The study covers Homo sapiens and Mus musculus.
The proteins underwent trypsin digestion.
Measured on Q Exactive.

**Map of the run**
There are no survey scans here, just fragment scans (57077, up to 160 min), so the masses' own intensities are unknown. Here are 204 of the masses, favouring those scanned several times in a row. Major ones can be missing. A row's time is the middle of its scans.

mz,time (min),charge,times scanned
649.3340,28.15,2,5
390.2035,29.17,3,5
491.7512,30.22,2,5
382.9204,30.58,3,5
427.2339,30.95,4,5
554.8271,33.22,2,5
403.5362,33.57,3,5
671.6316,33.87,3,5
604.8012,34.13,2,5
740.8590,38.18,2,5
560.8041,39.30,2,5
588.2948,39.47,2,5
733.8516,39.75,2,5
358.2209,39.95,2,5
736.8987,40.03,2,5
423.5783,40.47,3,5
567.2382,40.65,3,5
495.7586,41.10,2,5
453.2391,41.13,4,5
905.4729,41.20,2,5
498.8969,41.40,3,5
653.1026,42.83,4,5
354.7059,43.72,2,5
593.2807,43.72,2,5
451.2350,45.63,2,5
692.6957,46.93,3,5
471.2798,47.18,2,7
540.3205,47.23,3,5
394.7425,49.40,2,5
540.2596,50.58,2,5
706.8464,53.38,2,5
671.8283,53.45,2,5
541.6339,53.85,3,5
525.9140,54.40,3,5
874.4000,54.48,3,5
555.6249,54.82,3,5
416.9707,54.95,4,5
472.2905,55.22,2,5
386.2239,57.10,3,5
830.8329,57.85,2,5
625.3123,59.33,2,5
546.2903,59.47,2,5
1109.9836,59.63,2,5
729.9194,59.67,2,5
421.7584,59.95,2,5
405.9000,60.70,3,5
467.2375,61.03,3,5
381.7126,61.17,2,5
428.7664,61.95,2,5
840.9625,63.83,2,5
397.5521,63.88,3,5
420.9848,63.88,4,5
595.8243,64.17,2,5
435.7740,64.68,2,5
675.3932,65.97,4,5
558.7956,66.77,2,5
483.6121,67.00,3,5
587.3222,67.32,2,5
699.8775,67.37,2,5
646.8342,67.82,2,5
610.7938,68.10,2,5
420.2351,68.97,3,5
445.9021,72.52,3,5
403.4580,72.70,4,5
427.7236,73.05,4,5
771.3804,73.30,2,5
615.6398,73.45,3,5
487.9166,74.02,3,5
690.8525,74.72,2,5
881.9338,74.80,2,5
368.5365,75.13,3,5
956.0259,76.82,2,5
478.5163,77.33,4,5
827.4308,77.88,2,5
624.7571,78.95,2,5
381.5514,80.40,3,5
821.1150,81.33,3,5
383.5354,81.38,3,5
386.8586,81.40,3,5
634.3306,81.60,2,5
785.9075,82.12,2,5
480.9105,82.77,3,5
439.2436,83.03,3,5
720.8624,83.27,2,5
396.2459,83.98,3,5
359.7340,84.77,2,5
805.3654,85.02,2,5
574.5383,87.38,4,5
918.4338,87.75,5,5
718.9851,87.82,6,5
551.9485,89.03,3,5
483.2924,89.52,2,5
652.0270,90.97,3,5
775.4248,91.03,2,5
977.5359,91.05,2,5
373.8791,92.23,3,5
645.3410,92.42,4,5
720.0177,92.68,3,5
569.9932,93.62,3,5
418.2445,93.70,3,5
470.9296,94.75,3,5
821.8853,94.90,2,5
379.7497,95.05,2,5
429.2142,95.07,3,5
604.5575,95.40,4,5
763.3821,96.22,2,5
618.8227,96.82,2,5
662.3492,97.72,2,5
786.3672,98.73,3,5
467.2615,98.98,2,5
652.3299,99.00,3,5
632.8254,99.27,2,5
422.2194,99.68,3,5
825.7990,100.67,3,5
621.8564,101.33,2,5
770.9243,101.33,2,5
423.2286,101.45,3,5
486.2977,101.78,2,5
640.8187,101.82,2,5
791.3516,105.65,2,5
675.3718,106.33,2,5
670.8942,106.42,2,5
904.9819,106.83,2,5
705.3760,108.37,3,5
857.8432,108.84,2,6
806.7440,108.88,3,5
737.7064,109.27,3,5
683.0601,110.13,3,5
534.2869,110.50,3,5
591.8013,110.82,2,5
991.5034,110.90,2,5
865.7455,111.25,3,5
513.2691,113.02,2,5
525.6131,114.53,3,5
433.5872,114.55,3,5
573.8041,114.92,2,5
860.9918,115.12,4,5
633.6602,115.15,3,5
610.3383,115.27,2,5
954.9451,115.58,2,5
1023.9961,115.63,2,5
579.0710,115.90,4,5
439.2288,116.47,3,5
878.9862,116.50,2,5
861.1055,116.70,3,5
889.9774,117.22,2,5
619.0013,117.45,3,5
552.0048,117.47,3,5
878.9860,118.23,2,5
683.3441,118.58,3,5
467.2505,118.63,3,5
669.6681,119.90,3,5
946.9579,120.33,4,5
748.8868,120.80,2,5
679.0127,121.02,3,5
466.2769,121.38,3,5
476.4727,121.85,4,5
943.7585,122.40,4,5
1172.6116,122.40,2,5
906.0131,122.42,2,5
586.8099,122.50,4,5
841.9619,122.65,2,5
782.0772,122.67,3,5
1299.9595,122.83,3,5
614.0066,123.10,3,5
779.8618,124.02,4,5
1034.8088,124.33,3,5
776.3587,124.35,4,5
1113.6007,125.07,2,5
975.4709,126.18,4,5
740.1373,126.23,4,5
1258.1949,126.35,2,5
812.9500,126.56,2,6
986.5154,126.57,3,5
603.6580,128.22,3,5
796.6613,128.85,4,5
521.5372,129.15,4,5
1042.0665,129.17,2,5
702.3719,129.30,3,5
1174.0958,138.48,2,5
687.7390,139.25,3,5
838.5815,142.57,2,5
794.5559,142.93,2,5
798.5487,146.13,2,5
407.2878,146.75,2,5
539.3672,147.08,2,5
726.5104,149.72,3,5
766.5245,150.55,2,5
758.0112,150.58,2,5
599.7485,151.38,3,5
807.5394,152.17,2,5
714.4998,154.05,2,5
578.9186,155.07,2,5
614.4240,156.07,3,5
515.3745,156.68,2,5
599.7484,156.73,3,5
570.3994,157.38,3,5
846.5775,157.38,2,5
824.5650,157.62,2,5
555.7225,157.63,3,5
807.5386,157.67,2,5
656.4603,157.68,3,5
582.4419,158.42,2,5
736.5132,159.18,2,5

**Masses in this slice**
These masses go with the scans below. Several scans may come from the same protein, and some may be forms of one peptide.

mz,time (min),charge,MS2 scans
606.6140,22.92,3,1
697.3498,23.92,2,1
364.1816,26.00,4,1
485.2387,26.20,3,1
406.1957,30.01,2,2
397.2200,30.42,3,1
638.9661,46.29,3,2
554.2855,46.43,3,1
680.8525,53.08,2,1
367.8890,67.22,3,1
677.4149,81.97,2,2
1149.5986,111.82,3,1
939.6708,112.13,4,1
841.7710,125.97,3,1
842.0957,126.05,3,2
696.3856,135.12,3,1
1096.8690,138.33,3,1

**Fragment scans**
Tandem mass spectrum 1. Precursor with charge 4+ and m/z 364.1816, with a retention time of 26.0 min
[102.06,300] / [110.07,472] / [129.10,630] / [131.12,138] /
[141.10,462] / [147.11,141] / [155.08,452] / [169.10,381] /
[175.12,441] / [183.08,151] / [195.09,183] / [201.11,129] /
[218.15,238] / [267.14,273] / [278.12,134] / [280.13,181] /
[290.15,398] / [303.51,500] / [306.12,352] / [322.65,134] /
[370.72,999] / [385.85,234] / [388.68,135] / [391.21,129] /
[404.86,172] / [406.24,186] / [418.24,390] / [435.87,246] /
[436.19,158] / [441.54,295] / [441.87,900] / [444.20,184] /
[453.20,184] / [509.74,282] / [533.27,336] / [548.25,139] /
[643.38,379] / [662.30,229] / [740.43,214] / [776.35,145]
Sequence: LQGHLENEDKDR
Match probability: 99%
From: Biotin--protein ligase (HLCS, P50747)
What each peak is: Imm-H at 110.07 | y1+ at 175.12 | y2+ at 290.15 | y3+ at 418.24 | y4+ at 533.27 | Imm-E at 102.06 | y8++ at 509.74 | y4++ at 267.14 | y9+++ at 385.85 | y7-H2O++ at 444.20 | y7++ at 453.20 | y10+++ at 404.86 | y6+ at 776.35 | y6++ at 388.68 | y5-H2O++ at 322.65 | y3-NH3++ at 201.11

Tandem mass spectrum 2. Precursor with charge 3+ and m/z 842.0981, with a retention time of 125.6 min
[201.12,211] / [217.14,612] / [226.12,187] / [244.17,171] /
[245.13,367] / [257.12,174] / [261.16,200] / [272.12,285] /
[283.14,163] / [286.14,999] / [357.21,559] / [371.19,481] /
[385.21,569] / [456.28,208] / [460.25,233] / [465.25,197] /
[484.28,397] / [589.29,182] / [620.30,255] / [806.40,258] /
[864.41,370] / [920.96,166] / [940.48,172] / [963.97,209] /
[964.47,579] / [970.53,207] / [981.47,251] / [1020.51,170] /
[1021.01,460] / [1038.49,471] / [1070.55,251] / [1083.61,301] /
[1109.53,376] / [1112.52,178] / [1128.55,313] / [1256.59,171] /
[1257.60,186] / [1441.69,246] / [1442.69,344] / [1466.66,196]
Sequence: IGDVVLSIDGINAQ(deam)GMTHLEAQNK
Match probability: 35%
Other candidates: IGDVVLSIDGIN(deam)AQGMTHLEAQNK (35%); other (30%)
From: PDZ and LIM domain protein 5 (PDLIM5, Q96HC4), if the peptide is right
What each peak is for the first candidate: b3+ at 286.14 | y18++ at 964.47 | b4+ at 385.21 | a4+ at 357.21 | int(GDVV) at 371.19 | y19++ at 1021.01 | b5+ at 484.28 | y16++ at 864.41 | y13+ at 1442.69 | y10+ at 1128.55 | int(GDV) at 272.12 | y11-H2O++ at 620.30 | y20++ at 1070.55 | y4+ at 460.25 | int(LS) at 201.12 | a5+ at 456.28 | y2+ at 261.16 | y11+ at 1257.60 | y5+ at 589.29 | y8+ at 940.48 | y17++ at 920.96

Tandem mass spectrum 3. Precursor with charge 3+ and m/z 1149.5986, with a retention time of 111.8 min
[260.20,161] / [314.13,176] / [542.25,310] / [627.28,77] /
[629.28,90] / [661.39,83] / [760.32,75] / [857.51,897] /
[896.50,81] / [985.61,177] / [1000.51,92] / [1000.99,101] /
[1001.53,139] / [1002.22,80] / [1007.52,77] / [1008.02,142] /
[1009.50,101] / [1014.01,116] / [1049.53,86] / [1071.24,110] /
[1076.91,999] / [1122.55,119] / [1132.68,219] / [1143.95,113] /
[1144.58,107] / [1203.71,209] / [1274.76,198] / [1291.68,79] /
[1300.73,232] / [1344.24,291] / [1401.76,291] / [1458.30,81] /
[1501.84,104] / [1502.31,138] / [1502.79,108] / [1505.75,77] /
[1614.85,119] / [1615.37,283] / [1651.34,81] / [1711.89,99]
Sequence: SM(ox)PESLDSPTSGR(me)PGVTSLTAAAAFKPVGSTGVIK
Match probability: 20%
Other candidates: SM(ox)PESLD(me)SPTSGRPGVTSLTAAAAFKPVGSTGVIK (5%); SM(ox)PE(me)SLDSPTSGRPGVTSLTAAAAFKPVGSTGVIK (5%); other (70%)
From: PDZ and LIM domain protein 5 (PDLIM5, Q96HC4), if the peptide is right
What each peak is for the first candidate: y9+ at 857.51 | int(PESLD) at 542.25 | y11+ at 1132.68 | y12+ at 1203.71 | y13+ at 1274.76 | y10+ at 985.61 | int(PES) at 314.13 | y2+ at 260.20 | b23++ at 1122.55 | int(PESLDS) at 629.28 | y7+ at 661.39

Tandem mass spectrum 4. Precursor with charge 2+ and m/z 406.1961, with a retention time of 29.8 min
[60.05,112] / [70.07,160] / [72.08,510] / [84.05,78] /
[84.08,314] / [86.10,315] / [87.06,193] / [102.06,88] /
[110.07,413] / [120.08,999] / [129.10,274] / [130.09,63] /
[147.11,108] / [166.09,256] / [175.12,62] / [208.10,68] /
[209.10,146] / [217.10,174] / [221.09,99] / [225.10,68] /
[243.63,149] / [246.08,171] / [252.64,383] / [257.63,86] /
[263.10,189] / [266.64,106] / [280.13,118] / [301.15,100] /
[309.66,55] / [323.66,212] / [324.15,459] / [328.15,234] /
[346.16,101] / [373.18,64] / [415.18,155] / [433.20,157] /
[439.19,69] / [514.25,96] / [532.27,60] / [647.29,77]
Sequence: HAHSVNF
Match probability: 99%
From: PDZ and LIM domain protein 5 (PDLIM5, Q96HC4)
What each peak is: Imm-F at 120.08 | Imm-V at 72.08 | Imm-H at 110.07 | y1+ at 166.09 | b3-H2O+ at 328.15 | b6++ at 323.66 | Imm-N at 87.06 | y2-NH3+ at 263.10 | b4++ at 217.10 | b4+ at 433.20 | b4-H2O+ at 415.18 | b2+ at 209.10 | y2+ at 280.13 | Imm-S at 60.05 | b5++ at 266.64 | b3+ at 346.16 | b5-H2O+ at 514.25 | b5-H2O++ at 257.63 | int(HS) at 225.10 | b4-H2O++ at 208.10 | b5+ at 532.27

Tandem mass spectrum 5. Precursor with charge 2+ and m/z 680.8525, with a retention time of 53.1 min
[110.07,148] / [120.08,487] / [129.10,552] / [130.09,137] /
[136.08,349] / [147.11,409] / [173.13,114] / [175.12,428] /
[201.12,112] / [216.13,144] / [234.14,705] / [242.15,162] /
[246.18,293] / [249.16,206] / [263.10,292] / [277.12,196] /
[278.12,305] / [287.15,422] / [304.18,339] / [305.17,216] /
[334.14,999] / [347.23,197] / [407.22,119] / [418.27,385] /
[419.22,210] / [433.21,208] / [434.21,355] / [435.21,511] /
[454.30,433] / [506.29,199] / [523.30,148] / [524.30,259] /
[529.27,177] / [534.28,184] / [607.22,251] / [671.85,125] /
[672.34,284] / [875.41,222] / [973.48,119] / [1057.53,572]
Sequence: FRPLNESEVNR
Match probability: 90%
From: Kinesin-1 heavy chain (KIF5B, P33176)
What each peak is: y9+ at 1057.53 | Imm-F at 120.08 | y1+ at 175.12 | b2-NH3+ at 287.15 | b2+ at 304.18 | precursor-NH3++ at 672.34 | y9++ at 529.27 | precursor-H2O++ at 671.85 | b8+ at 973.48

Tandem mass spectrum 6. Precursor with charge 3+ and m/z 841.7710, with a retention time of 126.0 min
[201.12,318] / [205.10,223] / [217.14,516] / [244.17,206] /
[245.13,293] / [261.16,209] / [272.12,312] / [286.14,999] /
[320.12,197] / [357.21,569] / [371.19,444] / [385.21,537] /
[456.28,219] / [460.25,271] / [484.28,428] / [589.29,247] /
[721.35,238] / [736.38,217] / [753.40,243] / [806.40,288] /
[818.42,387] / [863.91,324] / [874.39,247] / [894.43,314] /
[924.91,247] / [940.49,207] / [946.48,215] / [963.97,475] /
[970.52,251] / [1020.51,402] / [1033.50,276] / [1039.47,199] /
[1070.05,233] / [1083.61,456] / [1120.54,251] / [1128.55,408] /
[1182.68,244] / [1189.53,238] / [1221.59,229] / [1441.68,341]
Sequence: IGDVVLSIDGINAQGMTHLEAQNK
Match probability: 99%
From: PDZ and LIM domain protein 5 (PDLIM5, Q96HC4)
What each peak is: b3+ at 286.14 | a4+ at 357.21 | b4+ at 385.21 | y18++ at 963.97 | int(GDVV) at 371.19 | b5+ at 484.28 | y10+ at 1128.55 | y19++ at 1020.51 | y13+ at 1441.68 | y16++ at 863.91 | int(LS) at 201.12 | int(GDV) at 272.12 | y15++ at 806.40 | y4+ at 460.25 | y5+ at 589.29 | y13++ at 721.35 | y20++ at 1070.05 | a5+ at 456.28 | y2+ at 261.16 | y8+ at 940.49
Apparently also in the isolation window: QLLHNFPPDQLTSSGAPFWSGPK (3+, m/z 842.09): y2+ at 244.17 | b6+ at 753.40 | y7+ at 818.42 | y9+ at 946.48 | y11+ at 1120.54 | y12+ at 1221.59

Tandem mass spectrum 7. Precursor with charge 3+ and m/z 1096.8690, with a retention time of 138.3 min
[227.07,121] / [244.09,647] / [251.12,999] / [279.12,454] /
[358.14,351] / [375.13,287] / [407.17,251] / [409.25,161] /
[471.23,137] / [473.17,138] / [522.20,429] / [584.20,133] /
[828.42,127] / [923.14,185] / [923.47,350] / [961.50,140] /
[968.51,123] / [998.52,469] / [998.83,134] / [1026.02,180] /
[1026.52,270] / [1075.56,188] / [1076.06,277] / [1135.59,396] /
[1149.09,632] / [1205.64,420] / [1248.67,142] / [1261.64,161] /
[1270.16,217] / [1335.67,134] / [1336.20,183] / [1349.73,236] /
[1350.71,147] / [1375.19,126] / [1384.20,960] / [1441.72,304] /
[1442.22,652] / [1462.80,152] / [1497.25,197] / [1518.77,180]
Sequence: FMQDPMEIFVDDETKLTLHGLQQYYVK
Match probability: 99%
From: Spliceosome RNA helicase DDX39B (DDX39B, Q13838)
What each peak is: a2+ at 251.12 | y23++ at 1384.20 | y24++ iso1 at 1442.22 | int(QD) at 244.09 | y19++ at 1149.09 | y8+ at 998.52 | b2+ at 279.12 | b4+ at 522.20 | y20++ at 1205.64 | y9+ at 1135.59 | int(PME) at 358.14 | y24++ at 1441.72 | int(MQD) at 375.13 | y18++ iso1 at 1076.06 | y17++ iso1 at 1026.52 | b3+ at 407.17 | y11+ at 1349.73 | y21++ at 1270.16 | y25-NH3++ at 1497.25 | y18++ at 1075.56 | y17++ at 1026.02 | y3+ at 409.25 | y21-NH3++ at 1261.64 | y12+ at 1462.80 | y10+ at 1248.67 | int(DPME) at 473.17 | int(PMEI) at 471.23 | y22++ at 1335.67 | y6+ at 828.42 | y23-H2O++ at 1375.19 | y16++ at 968.51

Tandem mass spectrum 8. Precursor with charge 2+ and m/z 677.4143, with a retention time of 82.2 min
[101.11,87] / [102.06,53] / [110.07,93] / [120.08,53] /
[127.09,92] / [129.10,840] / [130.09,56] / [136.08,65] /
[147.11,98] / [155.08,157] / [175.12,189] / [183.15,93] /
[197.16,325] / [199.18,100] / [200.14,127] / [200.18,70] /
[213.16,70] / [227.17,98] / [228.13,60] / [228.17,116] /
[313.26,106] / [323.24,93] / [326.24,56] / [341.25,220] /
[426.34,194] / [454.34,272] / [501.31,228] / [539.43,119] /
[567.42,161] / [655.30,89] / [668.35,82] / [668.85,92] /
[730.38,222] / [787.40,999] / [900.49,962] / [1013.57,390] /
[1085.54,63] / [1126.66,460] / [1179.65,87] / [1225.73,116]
Sequence: KVLIIGGGDGGVLR
Match probability: 99%
From: Spermidine synthase (SRM, P19623)
What each peak is: y9+ at 787.40 | y10+ at 900.49 | y12+ at 1126.66 | y11+ at 1013.57 | b4+ at 454.34 | y5+ at 501.31 | y8+ at 730.38 | b3+ at 341.25 | a4+ at 426.34 | y1+ at 175.12 | b5+ at 567.42 | a5+ at 539.43 | b2+ at 228.17 | y13+ at 1225.73 | a3+ at 313.26 | int(LI-CO) at 199.18 | int(LI) at 227.17 | b3-H2O+ at 323.24 | a1+ at 101.11 | int(VL) at 213.16 | a2+ at 200.18 | int(IGG) at 228.13 | int(VLI) at 326.24

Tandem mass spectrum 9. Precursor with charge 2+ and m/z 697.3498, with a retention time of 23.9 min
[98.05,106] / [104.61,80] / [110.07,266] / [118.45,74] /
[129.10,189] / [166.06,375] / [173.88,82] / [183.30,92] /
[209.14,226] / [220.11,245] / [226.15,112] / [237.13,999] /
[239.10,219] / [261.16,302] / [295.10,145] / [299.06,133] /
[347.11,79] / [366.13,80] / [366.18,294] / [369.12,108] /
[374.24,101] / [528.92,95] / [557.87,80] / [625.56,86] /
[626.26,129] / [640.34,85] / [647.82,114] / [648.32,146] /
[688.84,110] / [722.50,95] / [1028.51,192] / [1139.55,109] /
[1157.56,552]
Sequence: VHEMEKEHLNK
Match probability: 99%
From: Kinesin-1 heavy chain (KIF5B, P33176)
What each peak is: b2+ at 237.13 | y9+ at 1157.56 | y2+ at 261.16 | b3+ at 366.18 | Imm-H at 110.07 | a2+ at 209.14 | y8+ at 1028.51 | y1-H2O+ at 129.10 | y10++ iso1 at 648.32 | b5+ at 626.26 | y10++ at 647.82 | precursor-NH3++ at 688.84 | y9-H2O+ at 1139.55 | y3+ at 374.24 | y5+ at 640.34

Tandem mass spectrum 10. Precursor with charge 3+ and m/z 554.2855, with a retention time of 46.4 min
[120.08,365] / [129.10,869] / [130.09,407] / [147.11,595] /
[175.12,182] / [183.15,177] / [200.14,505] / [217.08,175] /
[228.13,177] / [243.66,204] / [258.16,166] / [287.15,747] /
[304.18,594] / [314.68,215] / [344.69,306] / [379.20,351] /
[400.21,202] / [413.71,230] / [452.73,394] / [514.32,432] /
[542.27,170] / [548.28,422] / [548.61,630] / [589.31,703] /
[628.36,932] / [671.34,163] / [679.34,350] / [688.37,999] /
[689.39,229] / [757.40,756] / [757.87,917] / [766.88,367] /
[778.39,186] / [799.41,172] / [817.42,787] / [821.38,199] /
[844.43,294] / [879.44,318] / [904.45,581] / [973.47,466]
Relative to scan 5, the neutral mass is about 300.14 Da heavier. Recurring here: scan 5's b2+ and b8+. Shifted by that mass, divided by the ion's charge: that scan's y9++ to 679.34 (y12++ here).
Sequence: FRPLNESEVNRGDK
Match probability: 99%
From: Kinesin-1 heavy chain (KIF5B, P33176)
What each peak is: y6+ at 688.37 | b5+ at 628.36 | b13++ at 757.87 | y1-H2O+ at 129.10 | y7+ at 817.42 | b6+ at 757.40 | b2-NH3+ at 287.15 | y5+ at 589.31 | precursor-NH3+++ at 548.61 | y1+ at 147.11 | b2+ at 304.18 | y8+ at 904.45 | int(LN-CO) at 200.14 | b8+ at 973.47 | b4+ at 514.32 | precursor-H2O+++ at 548.28 | y1-NH3+ at 130.09 | y8++ at 452.73 | Imm-F at 120.08 | b6++ at 379.20 | y12++ at 679.34 | y6++ at 344.69 | b7+ at 844.43 | b7-H2O++ at 413.71 | b5++ at 314.68 | y7-H2O++ at 400.21 | int(LN) at 228.13 | int(ES) at 217.08 | y7-H2O+ at 799.41

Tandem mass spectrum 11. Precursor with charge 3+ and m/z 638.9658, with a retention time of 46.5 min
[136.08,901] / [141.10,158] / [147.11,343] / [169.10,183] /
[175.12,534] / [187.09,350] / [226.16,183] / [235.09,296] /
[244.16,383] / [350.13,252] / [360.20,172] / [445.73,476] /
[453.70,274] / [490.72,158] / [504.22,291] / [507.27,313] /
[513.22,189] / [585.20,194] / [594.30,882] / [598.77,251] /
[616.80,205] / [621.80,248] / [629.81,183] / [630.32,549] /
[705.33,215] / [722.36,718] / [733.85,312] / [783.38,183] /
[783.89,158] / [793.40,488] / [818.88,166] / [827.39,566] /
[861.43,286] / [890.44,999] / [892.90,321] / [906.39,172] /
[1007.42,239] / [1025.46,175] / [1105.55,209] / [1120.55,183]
Sequence: EGYVSHHNTPAQSFANR
Match probability: 99%
From: Protein FAM83B (FAM83B, Q5T0W9)
What each peak is: y8+ at 890.44 | Imm-Y at 136.08 | y5+ at 594.30 | y6+ at 722.36 | y1+ at 175.12 | y7+ at 793.40 | y8++ at 445.73 | y4+ at 507.27 | y13++ at 733.85 | b9-H2O++ at 504.22 | b8-H2O++ at 453.70 | b3+ at 350.13 | y11++ at 621.80 | b9-H2O+ at 1007.42 | y6-NH3+ at 705.33 | y10+ at 1105.55 | b9++ at 513.22 | int(PA) at 169.10 | y14++ at 783.38 | b9+ at 1025.46 | y3+ at 360.20 | b8-H2O+ at 906.39 | int(PA-CO) at 141.10

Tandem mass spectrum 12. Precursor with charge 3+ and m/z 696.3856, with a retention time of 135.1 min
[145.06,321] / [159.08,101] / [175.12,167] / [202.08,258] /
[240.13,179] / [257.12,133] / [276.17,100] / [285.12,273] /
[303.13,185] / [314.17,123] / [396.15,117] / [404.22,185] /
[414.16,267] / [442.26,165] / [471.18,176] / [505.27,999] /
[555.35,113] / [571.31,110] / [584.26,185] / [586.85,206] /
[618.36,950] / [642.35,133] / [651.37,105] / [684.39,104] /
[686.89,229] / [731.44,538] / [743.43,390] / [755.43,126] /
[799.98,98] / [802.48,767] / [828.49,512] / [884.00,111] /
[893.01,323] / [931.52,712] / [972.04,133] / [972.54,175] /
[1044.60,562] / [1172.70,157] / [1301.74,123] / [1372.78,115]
Sequence: SGGTEGLLAEKLEALITQTR
Match probability: 99%
From: Signal recognition particle subunit SRP68 (SRP68, Q9UHB9)
What each peak is: y4+ at 505.27 | y5+ at 618.36 | y7+ at 802.48 | y8+ at 931.52 | y9+ at 1044.60 | y6+ at 731.44 | y15++ at 828.49 | y13++ at 743.43 | y16++ at 893.01 | b2+ at 145.06 | b4-H2O+ at 285.12 | b5-H2O+ at 414.16 | b3+ at 202.08 | y12++ at 686.89 | y10++ at 586.85 | b7-H2O+ at 584.26 | y3+ at 404.22 | b4+ at 303.13 | b6-H2O+ at 471.18 | y18++ iso1 at 972.54 | y1+ at 175.12 | int(LAEK) at 442.26 | y10+ at 1172.70 | y18++ at 972.04 | int(LAE) at 314.17 | y11+ at 1301.74 | y12+ at 1372.78 | y16-H2O++ at 884.00 | y11++ at 651.37 | int(GT) at 159.08 | y2+ at 276.17 | y14++ at 799.98

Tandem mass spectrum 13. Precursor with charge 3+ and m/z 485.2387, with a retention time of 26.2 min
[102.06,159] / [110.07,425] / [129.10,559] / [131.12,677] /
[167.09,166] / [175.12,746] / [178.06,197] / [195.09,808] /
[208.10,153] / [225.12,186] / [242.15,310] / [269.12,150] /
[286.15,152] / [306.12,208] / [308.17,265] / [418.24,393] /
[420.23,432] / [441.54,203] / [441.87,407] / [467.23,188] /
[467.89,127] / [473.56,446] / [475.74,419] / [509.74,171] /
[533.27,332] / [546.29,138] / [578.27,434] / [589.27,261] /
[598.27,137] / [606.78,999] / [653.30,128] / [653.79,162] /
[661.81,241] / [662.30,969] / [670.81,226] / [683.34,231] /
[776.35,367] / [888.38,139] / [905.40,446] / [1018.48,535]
Same neutral mass as scan 1, at another charge and at about the same time. Recurring here: scan 1's y1+, y3+, y4+, y6+ and y8++.
Sequence: LQGHLENEDKDR
Match probability: 99%
From: Biotin--protein ligase (HLCS, P50747)
What each peak is: y10++ at 606.78 | y5+ at 662.30 | int(GH) at 195.09 | y1+ at 175.12 | y8+ at 1018.48 | y7+ at 905.40 | y9++ at 578.27 | Imm-H at 110.07 | y3+ at 418.24 | y6+ at 776.35 | y4+ at 533.27 | b2+ at 242.15 | int(GHL) at 308.17 | y11-H2O++ at 661.81 | y11++ at 670.81 | b2-NH3+ at 225.12 | y8++ at 509.74 | int(GH-CO) at 167.09 | Imm-E at 102.06 | y7-NH3+ at 888.38 | y10-NH3++ at 598.27

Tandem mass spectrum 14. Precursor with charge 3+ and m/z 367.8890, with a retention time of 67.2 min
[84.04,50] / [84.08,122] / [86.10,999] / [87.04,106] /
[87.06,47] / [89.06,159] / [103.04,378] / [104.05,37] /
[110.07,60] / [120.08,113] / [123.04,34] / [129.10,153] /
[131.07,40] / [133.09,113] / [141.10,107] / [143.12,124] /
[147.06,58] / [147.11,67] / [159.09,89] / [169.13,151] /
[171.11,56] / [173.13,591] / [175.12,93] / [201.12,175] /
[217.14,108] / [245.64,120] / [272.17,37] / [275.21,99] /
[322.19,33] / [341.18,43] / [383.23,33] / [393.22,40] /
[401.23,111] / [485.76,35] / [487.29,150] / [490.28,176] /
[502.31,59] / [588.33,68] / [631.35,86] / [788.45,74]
Sequence: SLLSLTPDKK
Match probability: 99%
From: Protein FAM83B (FAM83B, Q5T0W9)
What each peak is: Imm-L/I at 86.10 | a2+ at 173.13 | b2+ at 201.12 | y1-H2O+ at 129.10 | y4+ at 487.29 | Imm-K-NH3 at 84.08 | b4+ at 401.23 | y2+ at 275.21 | y7+ at 788.45 | y5+ at 588.33 | y1+ at 147.11 | int(PDK) at 341.18 | b4-H2O+ at 383.23

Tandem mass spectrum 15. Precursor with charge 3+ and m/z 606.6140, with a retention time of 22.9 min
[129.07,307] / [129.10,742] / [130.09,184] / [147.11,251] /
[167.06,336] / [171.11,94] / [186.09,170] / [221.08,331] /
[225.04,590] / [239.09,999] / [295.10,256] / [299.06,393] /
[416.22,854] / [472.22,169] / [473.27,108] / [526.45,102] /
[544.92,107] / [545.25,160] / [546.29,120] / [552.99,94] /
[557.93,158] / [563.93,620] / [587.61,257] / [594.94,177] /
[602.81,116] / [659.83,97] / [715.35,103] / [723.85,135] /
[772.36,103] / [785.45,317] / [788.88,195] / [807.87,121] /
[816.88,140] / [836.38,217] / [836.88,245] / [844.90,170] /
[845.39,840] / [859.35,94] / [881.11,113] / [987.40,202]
Sequence: GAGGEENKEN(deam)ERPSAGSK
Match probability: 80%
Other candidates: GAGGEEN(deam)KENERPSAGSK (5%)
From: Signal recognition particle subunit SRP68 (SRP68, Q9UHB9)
What each peak is for the first candidate: y8++ at 416.22 | y16++ at 845.39 | y1-H2O+ at 129.10 | y16+++ at 563.93 | b2+ at 129.07 | y17+++ at 587.61 | y1+ at 147.11 | y16-NH3++ at 836.88 | b10+ at 987.40 | y1-NH3+ at 130.09 | b3+ at 186.09 | y15+++ iso1 at 545.25 | y15++ at 816.88 | y13++ at 723.85 | y15-H2O++ at 807.87 | y6+ at 546.29 | y15+++ at 544.92

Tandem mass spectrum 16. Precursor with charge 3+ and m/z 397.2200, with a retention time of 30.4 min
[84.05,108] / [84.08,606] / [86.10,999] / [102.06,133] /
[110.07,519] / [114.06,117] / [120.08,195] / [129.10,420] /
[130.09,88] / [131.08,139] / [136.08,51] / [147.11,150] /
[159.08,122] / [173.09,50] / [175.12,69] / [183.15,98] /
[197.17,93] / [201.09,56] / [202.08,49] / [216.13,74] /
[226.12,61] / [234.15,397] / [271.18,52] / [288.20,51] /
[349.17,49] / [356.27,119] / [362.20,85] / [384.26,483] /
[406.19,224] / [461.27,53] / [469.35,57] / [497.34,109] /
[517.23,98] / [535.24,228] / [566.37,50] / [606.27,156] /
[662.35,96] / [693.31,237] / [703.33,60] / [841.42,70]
Sequence: KAAIISAEGDSK
Match probability: 99%
From: Prohibitin 1 (PHB1, P35232)
What each peak is: Imm-L/I at 86.10 | Imm-K-NH3 at 84.08 | b4+ at 384.26 | y1-H2O+ at 129.10 | y2+ at 234.15 | y7+ at 693.31 | y5+ at 535.24 | y4+ at 406.19 | y6+ at 606.27 | y1+ at 147.11 | int(SA-CO) at 131.08 | Imm-E at 102.06 | int(SA) at 159.08 | a4+ at 356.27 | b5+ at 497.34 | Imm-E-H2O at 84.05 | y5-H2O+ at 517.23 | y1-NH3+ at 130.09 | y2-H2O+ at 216.13 | a5+ at 469.35 | int(AE) at 201.09 | b3+ at 271.18 | int(AE-CO) at 173.09 | b6-H2O+ at 566.37 | y3+ at 349.17

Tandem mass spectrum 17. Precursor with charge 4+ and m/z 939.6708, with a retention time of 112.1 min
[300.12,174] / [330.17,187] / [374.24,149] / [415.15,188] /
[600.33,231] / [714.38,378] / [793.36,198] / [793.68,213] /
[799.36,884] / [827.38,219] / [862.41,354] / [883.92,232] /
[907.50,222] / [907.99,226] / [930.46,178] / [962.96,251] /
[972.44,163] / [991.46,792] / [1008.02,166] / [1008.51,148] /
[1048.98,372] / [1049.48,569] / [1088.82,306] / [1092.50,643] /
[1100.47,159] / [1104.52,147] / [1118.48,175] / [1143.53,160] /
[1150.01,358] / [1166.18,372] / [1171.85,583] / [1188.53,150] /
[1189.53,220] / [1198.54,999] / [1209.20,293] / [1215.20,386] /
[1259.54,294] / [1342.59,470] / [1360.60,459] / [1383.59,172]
Sequence: IESYLNDHSEATPDSN(deam)GSALGDRFEGYDNPENLK
Match probability: 98%
From: Protein FAM83B (FAM83B, Q5T0W9)
What each peak is: y22++ at 1198.54 | y22+++ at 799.36 | y18++ at 991.46 | y20++ at 1092.50 | y32+++ at 1171.85 | y9+ at 1049.48 | b12-H2O+ at 1342.59 | b12+ at 1360.60 | y6+ at 714.38 | y19++ at 1048.98 | y21++ at 1150.01 | b11+ at 1259.54 | y17++ at 962.96 | y15++ at 883.92 | y5+ at 600.33 | y22-H2O++ at 1189.53 | y14++ at 827.38 | int(PDSN(deam)) at 415.15 | b3+ at 330.17 | int(PDS) at 300.12 | y26-H2O++ at 1383.59 | b8+ at 972.44 | b10+ at 1188.53 | y3+ at 374.24

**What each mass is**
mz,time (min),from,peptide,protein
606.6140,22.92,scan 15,GAGGEENKEN(deam)ERPSAGSK (site uncertain),SRP68
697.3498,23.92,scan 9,VHEMEKEHLNK,KIF5B
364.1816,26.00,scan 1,LQGHLENEDKDR,HLCS
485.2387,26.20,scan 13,LQGHLENEDKDR,HLCS
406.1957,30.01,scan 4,HAHSVNF,PDLIM5
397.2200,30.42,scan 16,KAAIISAEGDSK,PHB1
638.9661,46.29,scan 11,EGYVSHHNTPAQSFANR,FAM83B
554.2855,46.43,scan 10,FRPLNESEVNRGDK,KIF5B
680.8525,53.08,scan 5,FRPLNESEVNR,KIF5B
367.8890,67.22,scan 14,SLLSLTPDKK,FAM83B
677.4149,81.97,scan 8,KVLIIGGGDGGVLR,SRM
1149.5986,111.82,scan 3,SM(ox)PESLDSPTSGR(me)PGVTSLTAAAAFKPVGSTGVIK (only a guess),"PDLIM5, if the peptide is right"
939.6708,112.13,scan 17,IESYLNDHSEATPDSN(deam)GSALGDRFEGYDNPENLK,FAM83B
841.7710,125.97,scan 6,IGDVVLSIDGINAQGMTHLEAQNK,PDLIM5
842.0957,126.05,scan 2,IGDVVLSIDGINAQ(deam)GMTHLEAQNK (only a guess),"PDLIM5, if the peptide is right"
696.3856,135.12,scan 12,SGGTEGLLAEKLEALITQTR,SRP68
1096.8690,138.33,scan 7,FMQDPMEIFVDDETKLTLHGLQQYYVK,DDX39B

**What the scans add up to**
- Scans 4 and 6: 2 peptides of PDZ and LIM domain protein 5 (PDLIM5, Q96HC4). These scans cover residues 46-69 and 590-596 of its 596 residues. Scans 2 and 3 may belong here too.
- Scans 5, 9 and 10: 3 peptides of Kinesin-1 heavy chain (KIF5B, P33176). These scans cover residues 15-28 and 680-690 of its 963 residues.
- Scans 11, 14 and 17: 3 peptides of Protein FAM83B (FAM83B, Q5T0W9). These scans cover residues 431-447, 497-530 and 777-786 of its 1011 residues.
- Scans 12 and 15: 2 peptides of Signal recognition particle subunit SRP68 (SRP68, Q9UHB9). These scans cover residues 32-49 and 267-286 of its 627 residues.